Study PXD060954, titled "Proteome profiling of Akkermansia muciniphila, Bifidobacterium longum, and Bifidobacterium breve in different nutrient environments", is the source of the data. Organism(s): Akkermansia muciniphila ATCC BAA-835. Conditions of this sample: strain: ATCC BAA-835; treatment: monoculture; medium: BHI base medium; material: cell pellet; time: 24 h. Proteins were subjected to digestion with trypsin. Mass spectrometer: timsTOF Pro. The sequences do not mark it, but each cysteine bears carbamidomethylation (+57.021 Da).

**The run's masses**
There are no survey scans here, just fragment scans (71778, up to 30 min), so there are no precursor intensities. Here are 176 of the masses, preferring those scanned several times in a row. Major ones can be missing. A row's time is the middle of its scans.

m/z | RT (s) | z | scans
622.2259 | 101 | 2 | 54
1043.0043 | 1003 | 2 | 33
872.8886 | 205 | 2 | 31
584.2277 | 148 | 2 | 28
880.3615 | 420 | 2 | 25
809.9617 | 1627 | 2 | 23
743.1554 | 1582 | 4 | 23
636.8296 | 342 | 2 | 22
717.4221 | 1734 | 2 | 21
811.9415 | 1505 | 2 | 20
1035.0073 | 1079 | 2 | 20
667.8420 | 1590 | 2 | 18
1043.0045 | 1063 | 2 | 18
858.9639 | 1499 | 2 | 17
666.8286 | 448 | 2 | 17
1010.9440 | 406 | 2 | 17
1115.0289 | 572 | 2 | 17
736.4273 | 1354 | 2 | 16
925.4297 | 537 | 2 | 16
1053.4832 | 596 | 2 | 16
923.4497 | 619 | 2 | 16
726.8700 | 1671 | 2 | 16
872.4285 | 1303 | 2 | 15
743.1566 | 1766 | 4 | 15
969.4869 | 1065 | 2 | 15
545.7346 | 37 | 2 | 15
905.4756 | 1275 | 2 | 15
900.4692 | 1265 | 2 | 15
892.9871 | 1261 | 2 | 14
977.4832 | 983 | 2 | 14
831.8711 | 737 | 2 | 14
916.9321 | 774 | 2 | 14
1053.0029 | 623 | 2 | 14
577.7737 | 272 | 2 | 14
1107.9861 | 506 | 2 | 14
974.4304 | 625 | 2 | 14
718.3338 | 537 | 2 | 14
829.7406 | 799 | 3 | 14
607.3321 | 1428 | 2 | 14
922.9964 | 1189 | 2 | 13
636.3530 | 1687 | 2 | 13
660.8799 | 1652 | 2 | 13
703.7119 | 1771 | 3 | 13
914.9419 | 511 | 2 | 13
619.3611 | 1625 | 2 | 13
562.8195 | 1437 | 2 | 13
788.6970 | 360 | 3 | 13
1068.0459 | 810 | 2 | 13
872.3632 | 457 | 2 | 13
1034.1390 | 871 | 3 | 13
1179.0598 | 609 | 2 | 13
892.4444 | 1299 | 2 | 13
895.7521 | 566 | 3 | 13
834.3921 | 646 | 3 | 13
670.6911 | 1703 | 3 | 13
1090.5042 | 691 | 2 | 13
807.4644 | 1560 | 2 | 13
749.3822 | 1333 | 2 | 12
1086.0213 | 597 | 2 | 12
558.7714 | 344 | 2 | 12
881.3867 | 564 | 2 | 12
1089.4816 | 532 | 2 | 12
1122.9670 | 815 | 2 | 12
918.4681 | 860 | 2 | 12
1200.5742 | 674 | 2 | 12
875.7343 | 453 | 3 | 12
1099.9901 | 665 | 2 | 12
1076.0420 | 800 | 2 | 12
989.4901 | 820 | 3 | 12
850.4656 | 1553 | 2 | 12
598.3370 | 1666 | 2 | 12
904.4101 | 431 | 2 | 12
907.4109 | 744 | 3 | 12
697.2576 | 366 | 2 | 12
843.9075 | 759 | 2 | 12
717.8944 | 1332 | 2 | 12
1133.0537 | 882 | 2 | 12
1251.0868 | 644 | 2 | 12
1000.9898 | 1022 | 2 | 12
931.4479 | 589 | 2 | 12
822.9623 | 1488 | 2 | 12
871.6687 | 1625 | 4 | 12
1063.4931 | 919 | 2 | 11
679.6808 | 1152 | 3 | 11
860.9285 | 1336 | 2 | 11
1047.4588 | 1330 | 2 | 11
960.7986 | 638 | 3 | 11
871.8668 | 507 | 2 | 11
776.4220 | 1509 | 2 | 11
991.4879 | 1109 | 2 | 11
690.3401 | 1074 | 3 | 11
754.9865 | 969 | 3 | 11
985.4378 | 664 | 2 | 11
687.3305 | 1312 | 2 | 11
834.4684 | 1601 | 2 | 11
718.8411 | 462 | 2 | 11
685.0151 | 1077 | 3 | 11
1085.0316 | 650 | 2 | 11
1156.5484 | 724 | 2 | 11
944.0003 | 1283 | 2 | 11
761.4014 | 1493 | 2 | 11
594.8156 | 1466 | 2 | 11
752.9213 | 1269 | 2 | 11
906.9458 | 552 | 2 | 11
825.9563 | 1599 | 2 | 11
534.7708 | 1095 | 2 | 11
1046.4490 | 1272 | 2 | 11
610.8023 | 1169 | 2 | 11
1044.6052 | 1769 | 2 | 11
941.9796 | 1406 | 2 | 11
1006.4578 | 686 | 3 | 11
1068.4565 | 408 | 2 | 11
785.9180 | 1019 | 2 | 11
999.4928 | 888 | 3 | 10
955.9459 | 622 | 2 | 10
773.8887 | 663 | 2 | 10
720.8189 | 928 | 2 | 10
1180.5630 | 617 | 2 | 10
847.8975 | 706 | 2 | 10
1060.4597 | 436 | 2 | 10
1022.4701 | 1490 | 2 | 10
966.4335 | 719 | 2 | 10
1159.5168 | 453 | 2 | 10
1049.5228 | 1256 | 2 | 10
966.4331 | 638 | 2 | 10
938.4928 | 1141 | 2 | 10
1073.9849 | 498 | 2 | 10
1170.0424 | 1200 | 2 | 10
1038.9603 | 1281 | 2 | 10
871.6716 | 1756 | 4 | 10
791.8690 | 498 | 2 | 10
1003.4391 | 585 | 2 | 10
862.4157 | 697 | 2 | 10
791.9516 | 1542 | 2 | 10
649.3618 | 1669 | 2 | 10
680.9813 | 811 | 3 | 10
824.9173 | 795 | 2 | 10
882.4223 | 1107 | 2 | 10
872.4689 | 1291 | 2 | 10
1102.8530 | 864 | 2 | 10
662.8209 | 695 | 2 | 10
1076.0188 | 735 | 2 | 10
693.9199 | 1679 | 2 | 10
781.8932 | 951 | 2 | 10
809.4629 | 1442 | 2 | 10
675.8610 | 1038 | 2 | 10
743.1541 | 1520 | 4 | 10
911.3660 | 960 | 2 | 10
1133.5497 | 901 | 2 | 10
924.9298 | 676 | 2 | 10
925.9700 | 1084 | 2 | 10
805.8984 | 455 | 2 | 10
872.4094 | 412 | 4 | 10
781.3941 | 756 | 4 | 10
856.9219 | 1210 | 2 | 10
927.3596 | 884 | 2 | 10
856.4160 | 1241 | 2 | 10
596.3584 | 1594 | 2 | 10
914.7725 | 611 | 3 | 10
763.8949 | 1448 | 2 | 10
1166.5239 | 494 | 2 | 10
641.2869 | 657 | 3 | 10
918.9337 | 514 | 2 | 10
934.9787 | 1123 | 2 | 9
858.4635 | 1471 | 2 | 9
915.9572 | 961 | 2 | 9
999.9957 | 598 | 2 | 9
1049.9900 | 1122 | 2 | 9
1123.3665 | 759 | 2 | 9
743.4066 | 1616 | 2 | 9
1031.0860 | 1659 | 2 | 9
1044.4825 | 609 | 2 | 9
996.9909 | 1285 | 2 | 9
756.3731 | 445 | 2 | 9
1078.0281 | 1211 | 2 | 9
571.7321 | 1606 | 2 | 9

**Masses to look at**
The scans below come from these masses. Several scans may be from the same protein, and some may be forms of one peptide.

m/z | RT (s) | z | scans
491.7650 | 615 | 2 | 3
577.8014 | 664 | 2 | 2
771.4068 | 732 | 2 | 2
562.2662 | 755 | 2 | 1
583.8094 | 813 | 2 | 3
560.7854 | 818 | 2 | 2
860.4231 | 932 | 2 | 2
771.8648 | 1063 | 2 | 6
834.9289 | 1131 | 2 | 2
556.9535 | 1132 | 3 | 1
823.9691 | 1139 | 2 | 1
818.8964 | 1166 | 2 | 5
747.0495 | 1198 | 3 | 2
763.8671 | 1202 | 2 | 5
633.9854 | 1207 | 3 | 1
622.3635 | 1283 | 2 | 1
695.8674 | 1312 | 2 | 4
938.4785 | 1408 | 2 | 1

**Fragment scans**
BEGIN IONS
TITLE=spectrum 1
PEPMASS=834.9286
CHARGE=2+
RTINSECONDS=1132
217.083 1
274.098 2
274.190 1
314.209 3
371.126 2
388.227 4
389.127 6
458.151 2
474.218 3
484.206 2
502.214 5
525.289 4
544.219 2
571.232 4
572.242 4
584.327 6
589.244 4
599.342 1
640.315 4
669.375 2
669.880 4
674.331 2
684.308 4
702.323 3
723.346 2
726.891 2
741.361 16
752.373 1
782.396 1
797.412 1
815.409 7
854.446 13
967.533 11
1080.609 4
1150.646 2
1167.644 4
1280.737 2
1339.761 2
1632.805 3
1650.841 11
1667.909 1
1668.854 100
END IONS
Fragment annotation: y2 = 274.19 | y3 = 388.23 | y4 = 525.29 | y5 = 640.32 | y6 = 741.36 | y7 = 854.45 | y8 = 967.53 | y9 = 1080.61 | y10 = 1167.64 | y10^2+ = 584.33 | y11 = 1280.74 | y12^2+ = 669.38 | y13^2+ = 726.89 | b2 = 217.08 | b4 = 389.13 | b5 = 502.21 | b6 = 589.24 | b7 = 702.32 | b8 = 815.41 | y6-18 = 723.35 | b4-18 = 371.13 | b5-18 = 484.21 | b6-18 = 571.23 | b7-18 = 684.31 | b8-18 = 797.41 | a5 = 474.22 | a7 = 674.33 | precursor = 1668.85 | internal LSI = 314.21
Assignment: DTDGLSILITDHNVR (very strong)

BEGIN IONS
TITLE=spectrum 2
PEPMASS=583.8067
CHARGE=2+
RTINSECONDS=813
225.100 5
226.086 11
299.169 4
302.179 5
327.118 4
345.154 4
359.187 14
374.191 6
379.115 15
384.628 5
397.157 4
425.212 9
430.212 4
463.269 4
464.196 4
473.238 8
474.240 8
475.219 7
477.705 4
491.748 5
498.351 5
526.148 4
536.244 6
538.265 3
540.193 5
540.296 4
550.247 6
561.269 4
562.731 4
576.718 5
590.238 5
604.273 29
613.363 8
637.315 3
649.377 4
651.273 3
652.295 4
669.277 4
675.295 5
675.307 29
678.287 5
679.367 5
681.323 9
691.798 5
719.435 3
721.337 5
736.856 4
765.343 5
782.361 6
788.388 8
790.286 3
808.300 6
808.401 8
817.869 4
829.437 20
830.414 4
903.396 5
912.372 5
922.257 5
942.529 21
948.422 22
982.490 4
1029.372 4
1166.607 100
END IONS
Fragment annotation: y5 = 613.36 | y7 = 829.44 | y8 = 942.53 | y9^2+ = 540.30 | b2 = 225.10 | b4 = 425.21 | b6 = 669.28 | b7 = 782.36 | b5-18 = 536.24 | b6-18 = 651.27 | precursor = 1166.61
Assignment: SHLSEDLPIR (strong)

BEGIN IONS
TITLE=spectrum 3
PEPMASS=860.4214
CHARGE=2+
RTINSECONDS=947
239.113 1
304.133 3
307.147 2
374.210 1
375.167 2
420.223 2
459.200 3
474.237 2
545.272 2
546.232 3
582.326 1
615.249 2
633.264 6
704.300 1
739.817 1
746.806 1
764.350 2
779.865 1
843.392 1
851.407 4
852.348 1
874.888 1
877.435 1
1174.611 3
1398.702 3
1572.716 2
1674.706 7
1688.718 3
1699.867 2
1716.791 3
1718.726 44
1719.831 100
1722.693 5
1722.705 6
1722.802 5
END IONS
Fragment annotation: y2 = 307.15 | y3 = 420.22 | y7 = 764.35 | y8 = 877.44 | y11 = 1174.61 | y13 = 1398.70 | b4 = 459.20 | b5 = 546.23 | b6 = 633.26 | b8 = 843.39 | b3-18 = 304.13 | b6-18 = 615.25 | precursor-18^2+ = 851.41 | precursor = 1719.83
Assignment: SSFHSSPLLSAEGICK (very strong)

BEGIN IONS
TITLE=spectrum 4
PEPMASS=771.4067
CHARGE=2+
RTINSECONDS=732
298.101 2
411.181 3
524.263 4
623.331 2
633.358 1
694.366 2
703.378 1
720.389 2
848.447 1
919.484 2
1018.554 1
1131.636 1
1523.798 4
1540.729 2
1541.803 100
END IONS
Fragment annotation: y7 = 633.36 | y8 = 720.39 | y9 = 848.45 | y10 = 919.48 | y11 = 1018.55 | y12 = 1131.64 | b2 = 298.10 | b3 = 411.18 | b4 = 524.26 | b5 = 623.33 | b6 = 694.37 | precursor = 1541.80
Assignment: HCIIVAQSGIAGSTK (very strong)

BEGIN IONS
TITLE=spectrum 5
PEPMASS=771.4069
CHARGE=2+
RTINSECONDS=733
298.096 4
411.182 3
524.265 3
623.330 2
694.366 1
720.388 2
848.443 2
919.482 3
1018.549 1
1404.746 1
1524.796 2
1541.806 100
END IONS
Same precursor as scan 4 and at about the same time. Shared peaks include that scan's b3, b4, b5, b6, y8, y9, y10 and y11.
Fragment annotation: y8 = 720.39 | y9 = 848.44 | y10 = 919.48 | y11 = 1018.55 | y14 = 1404.75 | b2 = 298.10 | b3 = 411.18 | b4 = 524.27 | b5 = 623.33 | b6 = 694.37 | precursor = 1541.81
Assignment: HCIIVAQSGIAGSTK (very strong)

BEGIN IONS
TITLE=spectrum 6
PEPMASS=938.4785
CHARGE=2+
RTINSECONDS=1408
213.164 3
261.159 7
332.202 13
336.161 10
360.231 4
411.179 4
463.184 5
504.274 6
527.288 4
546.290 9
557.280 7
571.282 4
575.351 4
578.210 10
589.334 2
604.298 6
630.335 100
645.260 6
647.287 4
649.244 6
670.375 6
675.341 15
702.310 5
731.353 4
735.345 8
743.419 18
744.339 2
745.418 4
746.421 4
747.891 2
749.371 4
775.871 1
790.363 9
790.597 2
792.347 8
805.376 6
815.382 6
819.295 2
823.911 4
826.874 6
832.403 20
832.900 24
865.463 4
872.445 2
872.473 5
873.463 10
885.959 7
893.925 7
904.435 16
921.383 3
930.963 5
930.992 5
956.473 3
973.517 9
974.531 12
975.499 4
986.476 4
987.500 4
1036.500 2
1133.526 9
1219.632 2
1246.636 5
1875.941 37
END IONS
Fragment annotation: y5 = 630.34 | y6 = 743.42 | y7 = 872.47 | y8 = 973.52 | y14^2+ = 832.40 | b3 = 360.23 | b5 = 546.29 | b6 = 675.34 | b7 = 790.36 | b10 = 1133.53 | b11 = 1246.64 | y8-17 = 956.47 | b9-18 = 986.48 | internal FADE = 463.18 | y14^2+ isotope = 832.90
Assignment: VIFADEDITELPMNLR (very strong)

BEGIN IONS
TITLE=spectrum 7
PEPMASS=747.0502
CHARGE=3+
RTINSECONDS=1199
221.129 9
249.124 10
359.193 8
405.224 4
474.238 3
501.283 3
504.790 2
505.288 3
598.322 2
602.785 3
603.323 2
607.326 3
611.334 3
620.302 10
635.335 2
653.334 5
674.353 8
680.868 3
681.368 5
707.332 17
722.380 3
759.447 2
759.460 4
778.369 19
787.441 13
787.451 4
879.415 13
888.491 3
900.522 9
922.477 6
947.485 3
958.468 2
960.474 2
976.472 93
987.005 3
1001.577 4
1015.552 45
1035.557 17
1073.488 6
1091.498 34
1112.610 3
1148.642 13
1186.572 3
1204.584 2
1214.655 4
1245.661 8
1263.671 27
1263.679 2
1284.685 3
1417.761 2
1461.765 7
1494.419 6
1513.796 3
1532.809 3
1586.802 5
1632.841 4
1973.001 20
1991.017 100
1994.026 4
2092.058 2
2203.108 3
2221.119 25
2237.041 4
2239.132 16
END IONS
Fragment annotation: y3 = 359.19 | y5 = 620.30 | y6 = 707.33 | y7 = 778.37 | y8 = 879.42 | y9 = 976.47 | y10 = 1091.50 | y11 = 1204.58 | y11^2+ = 602.79 | y15 = 1586.80 | y18^2+ = 947.49 | y19 = 1991.02 | y20 = 2092.06 | b2 = 249.12 | b6 = 653.33 | b9 = 922.48 | b10 = 1035.56 | b11 = 1148.64 | b12 = 1263.67 | b13^2+ = 680.87 | b14 = 1461.77 | b15 = 1532.81 | y9-18 = 958.47 | y10-18 = 1073.49 | y11-18 = 1186.57 | y19-18 = 1973.00 | y19-18^2+ = 987.01 | b6-18 = 635.34 | b12-18 = 1245.66 | b14-18^2+ = 722.38 | a2 = 221.13 | precursor = 2239.13 | internal PGIH = 405.22 | internal PGIHPT = 603.32 | internal PTAIID = 611.33 | b13^2+ isotope = 681.37
Assignment: FTPGIHPTAIIDPTASFNPDK (very strong)

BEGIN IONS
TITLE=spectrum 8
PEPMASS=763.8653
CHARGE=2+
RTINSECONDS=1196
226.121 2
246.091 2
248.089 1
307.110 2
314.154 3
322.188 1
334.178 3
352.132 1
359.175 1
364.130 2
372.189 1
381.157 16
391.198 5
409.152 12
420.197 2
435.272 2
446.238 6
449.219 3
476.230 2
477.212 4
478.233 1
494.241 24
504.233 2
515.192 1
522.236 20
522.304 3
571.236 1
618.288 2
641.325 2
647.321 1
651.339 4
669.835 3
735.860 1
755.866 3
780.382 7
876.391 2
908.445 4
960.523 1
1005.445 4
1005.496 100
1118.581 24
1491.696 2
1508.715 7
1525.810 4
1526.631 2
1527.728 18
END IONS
Fragment annotation: y2 = 322.19 | y3 = 435.27 | y4 = 522.30 | y5 = 651.34 | y6 = 780.38 | y7 = 908.45 | y8 = 1005.50 | y9 = 1118.58 | y10^2+ = 641.33 | y11^2+ = 669.84 | b3 = 246.09 | b4 = 409.15 | b5 = 522.24 | b8 = 876.39 | b9 = 1005.45 | y8-18^2+ = 494.24 | b5-18 = 504.23 | a4 = 381.16 | internal MGY = 352.13 | internal PQEES = 571.24
Assignment: GMGYLPQEESIFR (very strong)

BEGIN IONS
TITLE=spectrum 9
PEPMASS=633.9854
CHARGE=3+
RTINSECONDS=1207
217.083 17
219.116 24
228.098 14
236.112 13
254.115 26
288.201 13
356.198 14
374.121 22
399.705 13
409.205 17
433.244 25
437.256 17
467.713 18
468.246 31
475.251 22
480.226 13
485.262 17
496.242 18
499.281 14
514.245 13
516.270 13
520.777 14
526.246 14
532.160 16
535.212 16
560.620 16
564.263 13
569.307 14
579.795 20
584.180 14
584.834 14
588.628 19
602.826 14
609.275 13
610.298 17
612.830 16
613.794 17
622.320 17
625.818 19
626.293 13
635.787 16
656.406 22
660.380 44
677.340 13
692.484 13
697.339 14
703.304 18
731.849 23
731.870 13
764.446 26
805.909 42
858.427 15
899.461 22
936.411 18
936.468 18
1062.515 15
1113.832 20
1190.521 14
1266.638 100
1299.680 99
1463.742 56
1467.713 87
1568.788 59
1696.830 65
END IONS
Fragment annotation: y11^2+ = 584.83 | y12 = 1299.68 | y13^2+ = 731.87 | y15 = 1696.83 | y16^2+ = 899.46
Assignment: TTSFYMVAGLVRPDEGR isolated at M+1 (weak)

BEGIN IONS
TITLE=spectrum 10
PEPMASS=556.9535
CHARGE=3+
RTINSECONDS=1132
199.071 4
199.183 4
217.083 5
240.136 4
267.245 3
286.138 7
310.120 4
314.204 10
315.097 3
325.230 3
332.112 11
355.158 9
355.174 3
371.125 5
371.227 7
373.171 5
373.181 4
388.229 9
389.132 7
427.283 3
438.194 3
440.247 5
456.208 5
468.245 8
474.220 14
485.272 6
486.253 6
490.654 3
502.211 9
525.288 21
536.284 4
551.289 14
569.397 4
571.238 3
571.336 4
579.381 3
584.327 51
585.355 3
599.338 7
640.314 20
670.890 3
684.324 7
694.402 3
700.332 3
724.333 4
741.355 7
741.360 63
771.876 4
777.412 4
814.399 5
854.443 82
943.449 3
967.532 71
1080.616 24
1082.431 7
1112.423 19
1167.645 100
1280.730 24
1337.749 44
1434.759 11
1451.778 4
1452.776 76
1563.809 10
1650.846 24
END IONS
Same neutral mass as scan 1, in a different charge state and at about the same time. Shared peaks include scan 1's y5, y6, y7, y8, y9, y10, y10^2+ and y11.
Fragment annotation: y3 = 388.23 | y4 = 525.29 | y5 = 640.31 | y6 = 741.36 | y7 = 854.44 | y8 = 967.53 | y9 = 1080.62 | y10 = 1167.65 | y10^2+ = 584.33 | y11 = 1280.73 | y12 = 1337.75 | y13 = 1452.78 | y14^2+ = 777.41 | b2 = 217.08 | b3 = 332.11 | b4 = 389.13 | b5 = 502.21 | y6-17 = 724.33 | y13-18 = 1434.76 | b2-18 = 199.07 | b6-18 = 571.24 | b7-18 = 684.32 | a5 = 474.22 | internal DGL = 286.14 | internal LSI = 314.20 | internal GLSI = 371.23 | internal DGLS = 373.17
Assignment: DTDGLSILITDHNVR (very strong)

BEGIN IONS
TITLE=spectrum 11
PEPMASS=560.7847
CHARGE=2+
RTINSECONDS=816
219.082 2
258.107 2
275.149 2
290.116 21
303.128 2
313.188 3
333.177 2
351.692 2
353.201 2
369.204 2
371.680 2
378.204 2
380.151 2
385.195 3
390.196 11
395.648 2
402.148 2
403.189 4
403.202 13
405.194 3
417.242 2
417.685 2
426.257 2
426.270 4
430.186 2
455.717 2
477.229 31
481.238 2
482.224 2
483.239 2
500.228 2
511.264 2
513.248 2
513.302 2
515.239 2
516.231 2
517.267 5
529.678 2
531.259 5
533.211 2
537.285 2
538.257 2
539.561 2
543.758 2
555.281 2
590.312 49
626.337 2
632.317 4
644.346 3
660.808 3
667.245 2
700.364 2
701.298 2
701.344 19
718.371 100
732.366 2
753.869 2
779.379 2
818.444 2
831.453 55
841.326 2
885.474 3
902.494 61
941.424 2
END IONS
Fragment annotation: y3 = 333.18 | y4 = 390.20 | y5 = 477.23 | y6 = 590.31 | y7 = 718.37 | y8 = 831.45 | y9 = 902.49 | y10^2+ = 517.27 | b2 = 219.08 | b3 = 290.12 | b4 = 403.20 | b5 = 531.26 | b6 = 644.35 | y7-18 = 700.36 | y7-17 = 701.34 | y9-17 = 885.47 | b4-18 = 385.20 | b5-18 = 513.25 | b6-18 = 626.34 | internal AIQ = 313.19 | internal AIQL = 426.27
Assignment: SMAIQLSGGEK (very strong)

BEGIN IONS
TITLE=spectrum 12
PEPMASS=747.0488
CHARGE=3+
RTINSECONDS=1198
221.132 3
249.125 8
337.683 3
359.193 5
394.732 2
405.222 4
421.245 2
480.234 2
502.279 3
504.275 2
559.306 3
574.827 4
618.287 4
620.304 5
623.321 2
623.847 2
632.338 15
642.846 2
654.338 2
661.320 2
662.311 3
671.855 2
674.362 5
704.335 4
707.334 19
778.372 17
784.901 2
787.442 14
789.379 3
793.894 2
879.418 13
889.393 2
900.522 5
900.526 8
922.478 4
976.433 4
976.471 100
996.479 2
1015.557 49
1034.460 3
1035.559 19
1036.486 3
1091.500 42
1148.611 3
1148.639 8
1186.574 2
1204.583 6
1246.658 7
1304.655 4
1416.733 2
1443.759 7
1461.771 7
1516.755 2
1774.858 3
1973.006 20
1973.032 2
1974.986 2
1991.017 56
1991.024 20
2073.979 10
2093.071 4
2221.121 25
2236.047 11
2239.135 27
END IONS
Same precursor as scan 7 and at about the same time. The peaks in common include that scan's y5, y6, y7, y8, y9, y10, y11 and y19.
Fragment annotation: y3 = 359.19 | y5 = 620.30 | y6 = 707.33 | y7 = 778.37 | y8 = 879.42 | y9 = 976.47 | y10 = 1091.50 | y11 = 1204.58 | y19 = 1991.02 | b2 = 249.13 | b9 = 922.48 | b10 = 1035.56 | b11 = 1148.64 | b11^2+ = 574.83 | b12^2+ = 632.34 | b14 = 1461.77 | y11-18 = 1186.57 | y15-18^2+ = 784.90 | y19-18 = 1973.01 | b13-18^2+ = 671.86 | b14-18 = 1443.76 | precursor = 2239.14 | internal PGIH = 405.22 | internal PGIHP = 502.28 | internal PTASFN = 618.29
Assignment: FTPGIHPTAIIDPTASFNPDK (very strong)

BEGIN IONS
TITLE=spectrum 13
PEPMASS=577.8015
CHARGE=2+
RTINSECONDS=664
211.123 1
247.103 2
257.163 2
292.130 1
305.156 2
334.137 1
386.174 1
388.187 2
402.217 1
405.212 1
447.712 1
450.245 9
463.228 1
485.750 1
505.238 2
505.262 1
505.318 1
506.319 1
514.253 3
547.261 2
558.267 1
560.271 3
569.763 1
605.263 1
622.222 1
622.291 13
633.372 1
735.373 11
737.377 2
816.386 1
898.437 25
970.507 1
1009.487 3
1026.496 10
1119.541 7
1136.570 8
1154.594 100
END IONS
Fragment annotation: y3 = 450.25 | y5 = 622.29 | y6 = 735.37 | y7 = 898.44 | y8 = 1026.50 | b2 = 257.16 | y2-17 = 305.16 | y4-18 = 547.26 | y5-17 = 605.26 | y8-17^2+ = 505.24 | b7-17 = 816.39 | precursor = 1154.59 | internal QYL = 405.21
Assignment: KQYLGDQFR (very strong)

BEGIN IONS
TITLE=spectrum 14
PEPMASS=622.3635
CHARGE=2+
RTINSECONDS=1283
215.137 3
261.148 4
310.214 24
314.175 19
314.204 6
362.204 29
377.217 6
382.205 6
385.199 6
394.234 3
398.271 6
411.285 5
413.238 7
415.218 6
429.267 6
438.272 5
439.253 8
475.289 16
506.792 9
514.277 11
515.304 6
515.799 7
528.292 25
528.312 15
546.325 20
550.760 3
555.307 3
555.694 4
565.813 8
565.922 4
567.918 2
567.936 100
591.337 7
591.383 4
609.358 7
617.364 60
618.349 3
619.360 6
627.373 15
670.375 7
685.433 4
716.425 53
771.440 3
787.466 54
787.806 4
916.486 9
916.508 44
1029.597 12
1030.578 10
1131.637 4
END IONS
Fragment annotation: y4 = 362.20 | y5 = 475.29 | y6 = 546.33 | y7 = 617.36 | y8 = 716.43 | y9 = 787.47 | y9^2+ = 394.23 | y10 = 916.51 | y11 = 1029.60 | y11^2+ = 515.30 | b2 = 215.14 | b5 = 528.31 | b6 = 627.37 | y11-17^2+ = 506.79 | b3-18 = 310.21 | b4-18 = 439.25 | b6-18 = 609.36 | internal LEAV = 413.24 | internal TLEA = 415.22
Assignment: LTLEAVAALTGGK (very strong)

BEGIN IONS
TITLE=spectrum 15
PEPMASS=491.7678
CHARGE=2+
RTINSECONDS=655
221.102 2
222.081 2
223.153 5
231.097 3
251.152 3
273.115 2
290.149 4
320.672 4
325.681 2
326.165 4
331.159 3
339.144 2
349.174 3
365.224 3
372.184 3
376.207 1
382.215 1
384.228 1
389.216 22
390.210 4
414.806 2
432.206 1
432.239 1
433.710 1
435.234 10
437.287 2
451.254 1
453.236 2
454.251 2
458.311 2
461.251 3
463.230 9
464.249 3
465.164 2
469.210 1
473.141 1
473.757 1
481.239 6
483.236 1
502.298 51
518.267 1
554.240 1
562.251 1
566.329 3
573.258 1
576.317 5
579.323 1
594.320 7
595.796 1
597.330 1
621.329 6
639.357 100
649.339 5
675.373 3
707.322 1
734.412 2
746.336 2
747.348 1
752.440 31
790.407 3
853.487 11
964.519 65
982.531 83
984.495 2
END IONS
Fragment annotation: y3 = 389.22 | y4 = 502.30 | y5 = 639.36 | y6 = 752.44 | y7 = 853.49 | b2 = 231.10 | b4 = 481.24 | b5 = 594.32 | y3-17 = 372.18 | b4-18 = 463.23 | b5-18 = 576.32 | b7-18 = 790.41 | a5 = 566.33 | precursor = 982.53 | internal LH-28 = 223.15 | internal LH = 251.15
Assignment: ETLHIVDR (very strong)

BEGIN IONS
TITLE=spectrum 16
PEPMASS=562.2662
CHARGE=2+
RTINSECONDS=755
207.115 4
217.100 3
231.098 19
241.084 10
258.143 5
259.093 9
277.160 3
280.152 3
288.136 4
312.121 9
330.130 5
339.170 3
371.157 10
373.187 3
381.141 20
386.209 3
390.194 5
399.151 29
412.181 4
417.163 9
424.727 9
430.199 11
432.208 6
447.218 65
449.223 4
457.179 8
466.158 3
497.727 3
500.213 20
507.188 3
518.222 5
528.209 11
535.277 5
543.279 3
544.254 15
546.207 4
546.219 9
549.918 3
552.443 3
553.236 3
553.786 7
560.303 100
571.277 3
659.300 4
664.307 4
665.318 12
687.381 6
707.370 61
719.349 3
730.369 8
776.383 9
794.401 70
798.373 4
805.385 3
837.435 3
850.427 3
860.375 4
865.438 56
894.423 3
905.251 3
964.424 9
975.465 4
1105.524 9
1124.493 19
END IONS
Fragment annotation: y3 = 390.19 | y4 = 447.22 | y5 = 560.30 | y6 = 707.37 | y7 = 794.40 | y8 = 865.44 | b2 = 259.09 | b3 = 330.13 | b4 = 417.16 | y2-18 = 258.14 | y5-17 = 543.28 | y7-18 = 776.38 | b2-18 = 241.08 | b3-18 = 312.12 | b4-18 = 399.15 | b5-18 = 546.22 | b6-18 = 659.30 | a2 = 231.10
Assignment: EEASFLGNEK (very strong)

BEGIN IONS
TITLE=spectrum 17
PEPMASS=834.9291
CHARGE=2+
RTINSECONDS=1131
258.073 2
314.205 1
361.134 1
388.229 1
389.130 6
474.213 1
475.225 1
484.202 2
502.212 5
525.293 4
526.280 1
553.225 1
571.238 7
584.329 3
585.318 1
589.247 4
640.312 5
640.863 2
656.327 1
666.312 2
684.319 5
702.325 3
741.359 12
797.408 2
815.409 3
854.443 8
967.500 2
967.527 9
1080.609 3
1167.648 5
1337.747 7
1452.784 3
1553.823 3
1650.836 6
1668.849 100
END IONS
Same precursor as scan 1 and at about the same time. Shared peaks include that scan's y4, y5, y6, y7, y8, y9, y10 and y10^2+.
Fragment annotation: y3 = 388.23 | y4 = 525.29 | y5 = 640.31 | y6 = 741.36 | y7 = 854.44 | y8 = 967.53 | y9 = 1080.61 | y10 = 1167.65 | y10^2+ = 584.33 | y11^2+ = 640.86 | y12 = 1337.75 | y13 = 1452.78 | y14 = 1553.82 | b4 = 389.13 | b5 = 502.21 | b6 = 589.25 | b7 = 702.33 | b8 = 815.41 | b5-18 = 484.20 | b6-18 = 571.24 | b7-18 = 684.32 | b8-18 = 797.41 | a4 = 361.13 | precursor = 1668.85 | internal LSI = 314.21
Assignment: DTDGLSILITDHNVR (very strong)

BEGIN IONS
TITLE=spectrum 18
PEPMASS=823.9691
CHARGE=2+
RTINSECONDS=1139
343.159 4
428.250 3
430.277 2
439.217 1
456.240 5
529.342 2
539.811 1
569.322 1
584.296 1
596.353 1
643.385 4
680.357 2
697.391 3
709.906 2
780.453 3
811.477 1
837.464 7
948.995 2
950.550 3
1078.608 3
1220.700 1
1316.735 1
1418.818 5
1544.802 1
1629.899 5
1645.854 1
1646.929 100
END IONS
Fragment annotation: y4 = 430.28 | y5 = 529.34 | y6 = 643.39 | y7 = 780.45 | y8 = 837.46 | y9 = 950.55 | y10 = 1078.61 | y10^2+ = 539.81 | y11^2+ = 596.35 | y13 = 1418.82 | y13^2+ = 709.91 | b3 = 343.16 | b4 = 456.24 | b5 = 569.32 | b6 = 697.39 | b12 = 1316.74 | b4-17 = 439.22 | b6-17 = 680.36 | a4 = 428.25 | precursor = 1646.93
Assignment: IDNLIQLGHNVVVGR (very strong)

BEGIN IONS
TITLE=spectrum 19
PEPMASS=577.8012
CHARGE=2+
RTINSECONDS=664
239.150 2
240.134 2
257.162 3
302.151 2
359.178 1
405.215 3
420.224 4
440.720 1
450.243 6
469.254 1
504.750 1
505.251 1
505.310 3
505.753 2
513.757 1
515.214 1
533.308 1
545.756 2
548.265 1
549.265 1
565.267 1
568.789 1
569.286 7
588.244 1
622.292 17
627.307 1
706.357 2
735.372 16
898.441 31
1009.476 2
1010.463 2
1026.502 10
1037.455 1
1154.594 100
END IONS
Same precursor as scan 13 and at about the same time. Shared peaks include that scan's b2, y3, y5, y6, y7 and y8.
Fragment annotation: y3 = 450.24 | y4 = 565.27 | y5 = 622.29 | y6 = 735.37 | y7 = 898.44 | y8 = 1026.50 | y8^2+ = 513.76 | b2 = 257.16 | b3 = 420.22 | b4 = 533.31 | y7-18^2+ = 440.72 | y8-17 = 1009.48 | y8-18^2+ = 504.75 | b2-18 = 239.15 | b2-17 = 240.13 | a4 = 505.31 | precursor-18^2+ = 568.79 | precursor-17^2+ = 569.29 | precursor = 1154.59 | internal QYL = 405.22 | y8-18^2+ isotope = 505.25 | y8-18^2+ 2nd isotope = 505.75
Assignment: KQYLGDQFR (very strong)

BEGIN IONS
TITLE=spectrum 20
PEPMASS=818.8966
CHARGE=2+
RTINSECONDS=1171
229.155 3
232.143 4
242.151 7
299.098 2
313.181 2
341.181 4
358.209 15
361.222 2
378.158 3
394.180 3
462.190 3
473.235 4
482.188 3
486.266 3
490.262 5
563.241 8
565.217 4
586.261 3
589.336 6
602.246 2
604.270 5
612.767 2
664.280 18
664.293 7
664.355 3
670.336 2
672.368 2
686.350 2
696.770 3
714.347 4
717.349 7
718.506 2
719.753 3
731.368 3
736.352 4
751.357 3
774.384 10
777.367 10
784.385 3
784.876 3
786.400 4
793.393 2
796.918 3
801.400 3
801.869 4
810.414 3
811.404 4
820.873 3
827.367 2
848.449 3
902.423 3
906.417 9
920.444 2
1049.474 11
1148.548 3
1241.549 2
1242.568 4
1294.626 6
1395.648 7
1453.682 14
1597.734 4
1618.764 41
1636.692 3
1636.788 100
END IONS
Fragment annotation: y2 = 232.14 | y4 = 462.19 | y5 = 563.24 | y6 = 664.29 | y7 = 777.37 | y8 = 906.42 | y12 = 1395.65 | b2 = 242.15 | b6 = 731.37 | b6-17 = 714.35 | a3 = 361.22 | precursor = 1636.79
Assignment: QLFDNLELTTDDGR (strong)
Probable second peptide in the scan: ALGTFVM[Oxidation]GAGLMDPNK, 2+, precursor 819.40. Ions: y3 = 358.21 | y4 = 473.24 | b6 = 589.34 | y7 = 774.38 | b8 = 793.39 | y10 = 1049.47 | y11 = 1148.55 | y14 = 1453.68

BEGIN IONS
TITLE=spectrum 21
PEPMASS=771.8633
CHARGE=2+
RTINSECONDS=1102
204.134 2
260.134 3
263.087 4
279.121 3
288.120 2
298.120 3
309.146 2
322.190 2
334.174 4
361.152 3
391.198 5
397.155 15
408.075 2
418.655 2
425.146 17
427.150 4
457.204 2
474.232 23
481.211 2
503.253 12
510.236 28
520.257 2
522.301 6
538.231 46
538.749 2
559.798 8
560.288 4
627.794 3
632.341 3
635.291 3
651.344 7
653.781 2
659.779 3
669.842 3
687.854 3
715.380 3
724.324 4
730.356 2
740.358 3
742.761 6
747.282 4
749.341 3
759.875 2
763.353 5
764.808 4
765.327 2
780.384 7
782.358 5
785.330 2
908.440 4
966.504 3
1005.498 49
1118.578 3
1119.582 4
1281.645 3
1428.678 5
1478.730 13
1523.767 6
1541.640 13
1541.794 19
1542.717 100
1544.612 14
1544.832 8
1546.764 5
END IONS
Relative to scan 8, the neutral mass is about 16.00 Da heavier. Recurring here: scan 8's y2, y4, y5, y6, y7, y8, y9 and y11^2+. Moved by the same mass: that scan's b4 to 425.15, b5 to 538.23.
Fragment annotation: y2 = 322.19 | y4 = 522.30 | y5 = 651.34 | y6 = 780.38 | y7 = 908.44 | y8 = 1005.50 | y8^2+ = 503.25 | y9 = 1118.58 | y9^2+ = 559.80 | y10 = 1281.65 | y11^2+ = 669.84 | b4 = 425.15 | b5 = 538.23 | b6 = 635.29 | b7 = 763.35 | b4-64 = 361.15 | b5-64 = 474.23 | a4 = 397.16 | a5 = 510.24 | precursor = 1542.72 | internal GYL = 334.17 | internal M[Oxidation]GYL = 481.21 | y9 isotope = 1119.58
Assignment: GM[Oxidation]GYLPQEESIFR (very strong)

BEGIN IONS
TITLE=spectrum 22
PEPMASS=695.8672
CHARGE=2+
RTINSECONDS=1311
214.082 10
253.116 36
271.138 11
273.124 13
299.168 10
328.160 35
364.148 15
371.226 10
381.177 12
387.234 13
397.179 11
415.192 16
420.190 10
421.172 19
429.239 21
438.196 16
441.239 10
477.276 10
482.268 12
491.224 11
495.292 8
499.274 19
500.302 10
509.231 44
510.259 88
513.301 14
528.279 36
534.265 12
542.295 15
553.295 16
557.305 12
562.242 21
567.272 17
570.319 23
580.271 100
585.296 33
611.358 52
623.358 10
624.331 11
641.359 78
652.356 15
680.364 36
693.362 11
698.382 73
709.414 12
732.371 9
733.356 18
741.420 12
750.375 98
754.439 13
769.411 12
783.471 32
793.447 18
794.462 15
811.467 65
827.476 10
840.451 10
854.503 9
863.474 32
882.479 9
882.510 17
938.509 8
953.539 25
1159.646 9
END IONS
Fragment annotation: none
Assignment: no peptide assigned

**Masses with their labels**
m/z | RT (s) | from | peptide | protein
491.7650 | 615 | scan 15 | ETLHIVDR | ABC transporter related (B2UPY1)
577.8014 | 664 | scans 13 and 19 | KQYLGDQFR | ABC transporter related (B2UPY1)
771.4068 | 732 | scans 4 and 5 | HCIIVAQSGIAGSTK | lpxD
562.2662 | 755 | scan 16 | EEASFLGNEK | lpxD
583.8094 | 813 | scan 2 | SHLSEDLPIR | Putative transcriptional regulator (B2UMW3)
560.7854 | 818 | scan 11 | SMAIQLSGGEK | ABC transporter related (B2UPY1)
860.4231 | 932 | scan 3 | SSFHSSPLLSAEGICK | ABC transporter related (B2UPY1)
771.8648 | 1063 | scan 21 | GM[Oxidation]GYLPQEESIFR | ABC transporter related (B2UPY1)
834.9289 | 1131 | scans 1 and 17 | DTDGLSILITDHNVR | ABC transporter related (B2UPY1)
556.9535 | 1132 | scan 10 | DTDGLSILITDHNVR | ABC transporter related (B2UPY1)
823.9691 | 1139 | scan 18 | IDNLIQLGHNVVVGR | lpxD
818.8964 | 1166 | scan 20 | QLFDNLELTTDDGR | Putative transcriptional regulator (B2UMW3)
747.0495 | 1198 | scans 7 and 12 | FTPGIHPTAIIDPTASFNPDK | lpxD
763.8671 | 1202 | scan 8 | GMGYLPQEESIFR | ABC transporter related (B2UPY1)
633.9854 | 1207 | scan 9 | TTSFYMVAGLVRPDEGR isolated at M+1 (only a guess) | ABC transporter related (B2UPY1), if the peptide is right
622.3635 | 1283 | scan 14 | LTLEAVAALTGGK | lpxD
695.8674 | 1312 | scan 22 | unknown | -
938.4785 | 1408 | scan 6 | VIFADEDITELPMNLR | ABC transporter related (B2UPY1)

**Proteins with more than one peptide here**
- Scans 1, 3, 6, 8, 10, 11, 13, 15, 17, 19 and 21: 7 peptides of ABC transporter related (Amuc_0679, B2UPY1). These scans cover residues 2-17, 66-81, 85-97, 139-149, 191-213 and 239-247 of its 248 residues. Scan 9 may belong here too.
- Scans 2 and 20: 2 peptides of Putative transcriptional regulator (Amuc_0329, B2UMW3). These scans cover residues 169-192 of its 455 residues.
- Scans 4, 5, 7, 12, 14, 16 and 18: 5 peptides of UDP-3-O-acylglucosamine N-acyltransferase (lpxD, B2UND2). These scans cover residues 3-15, 37-46, 98-118 and 235-264 of its 345 residues.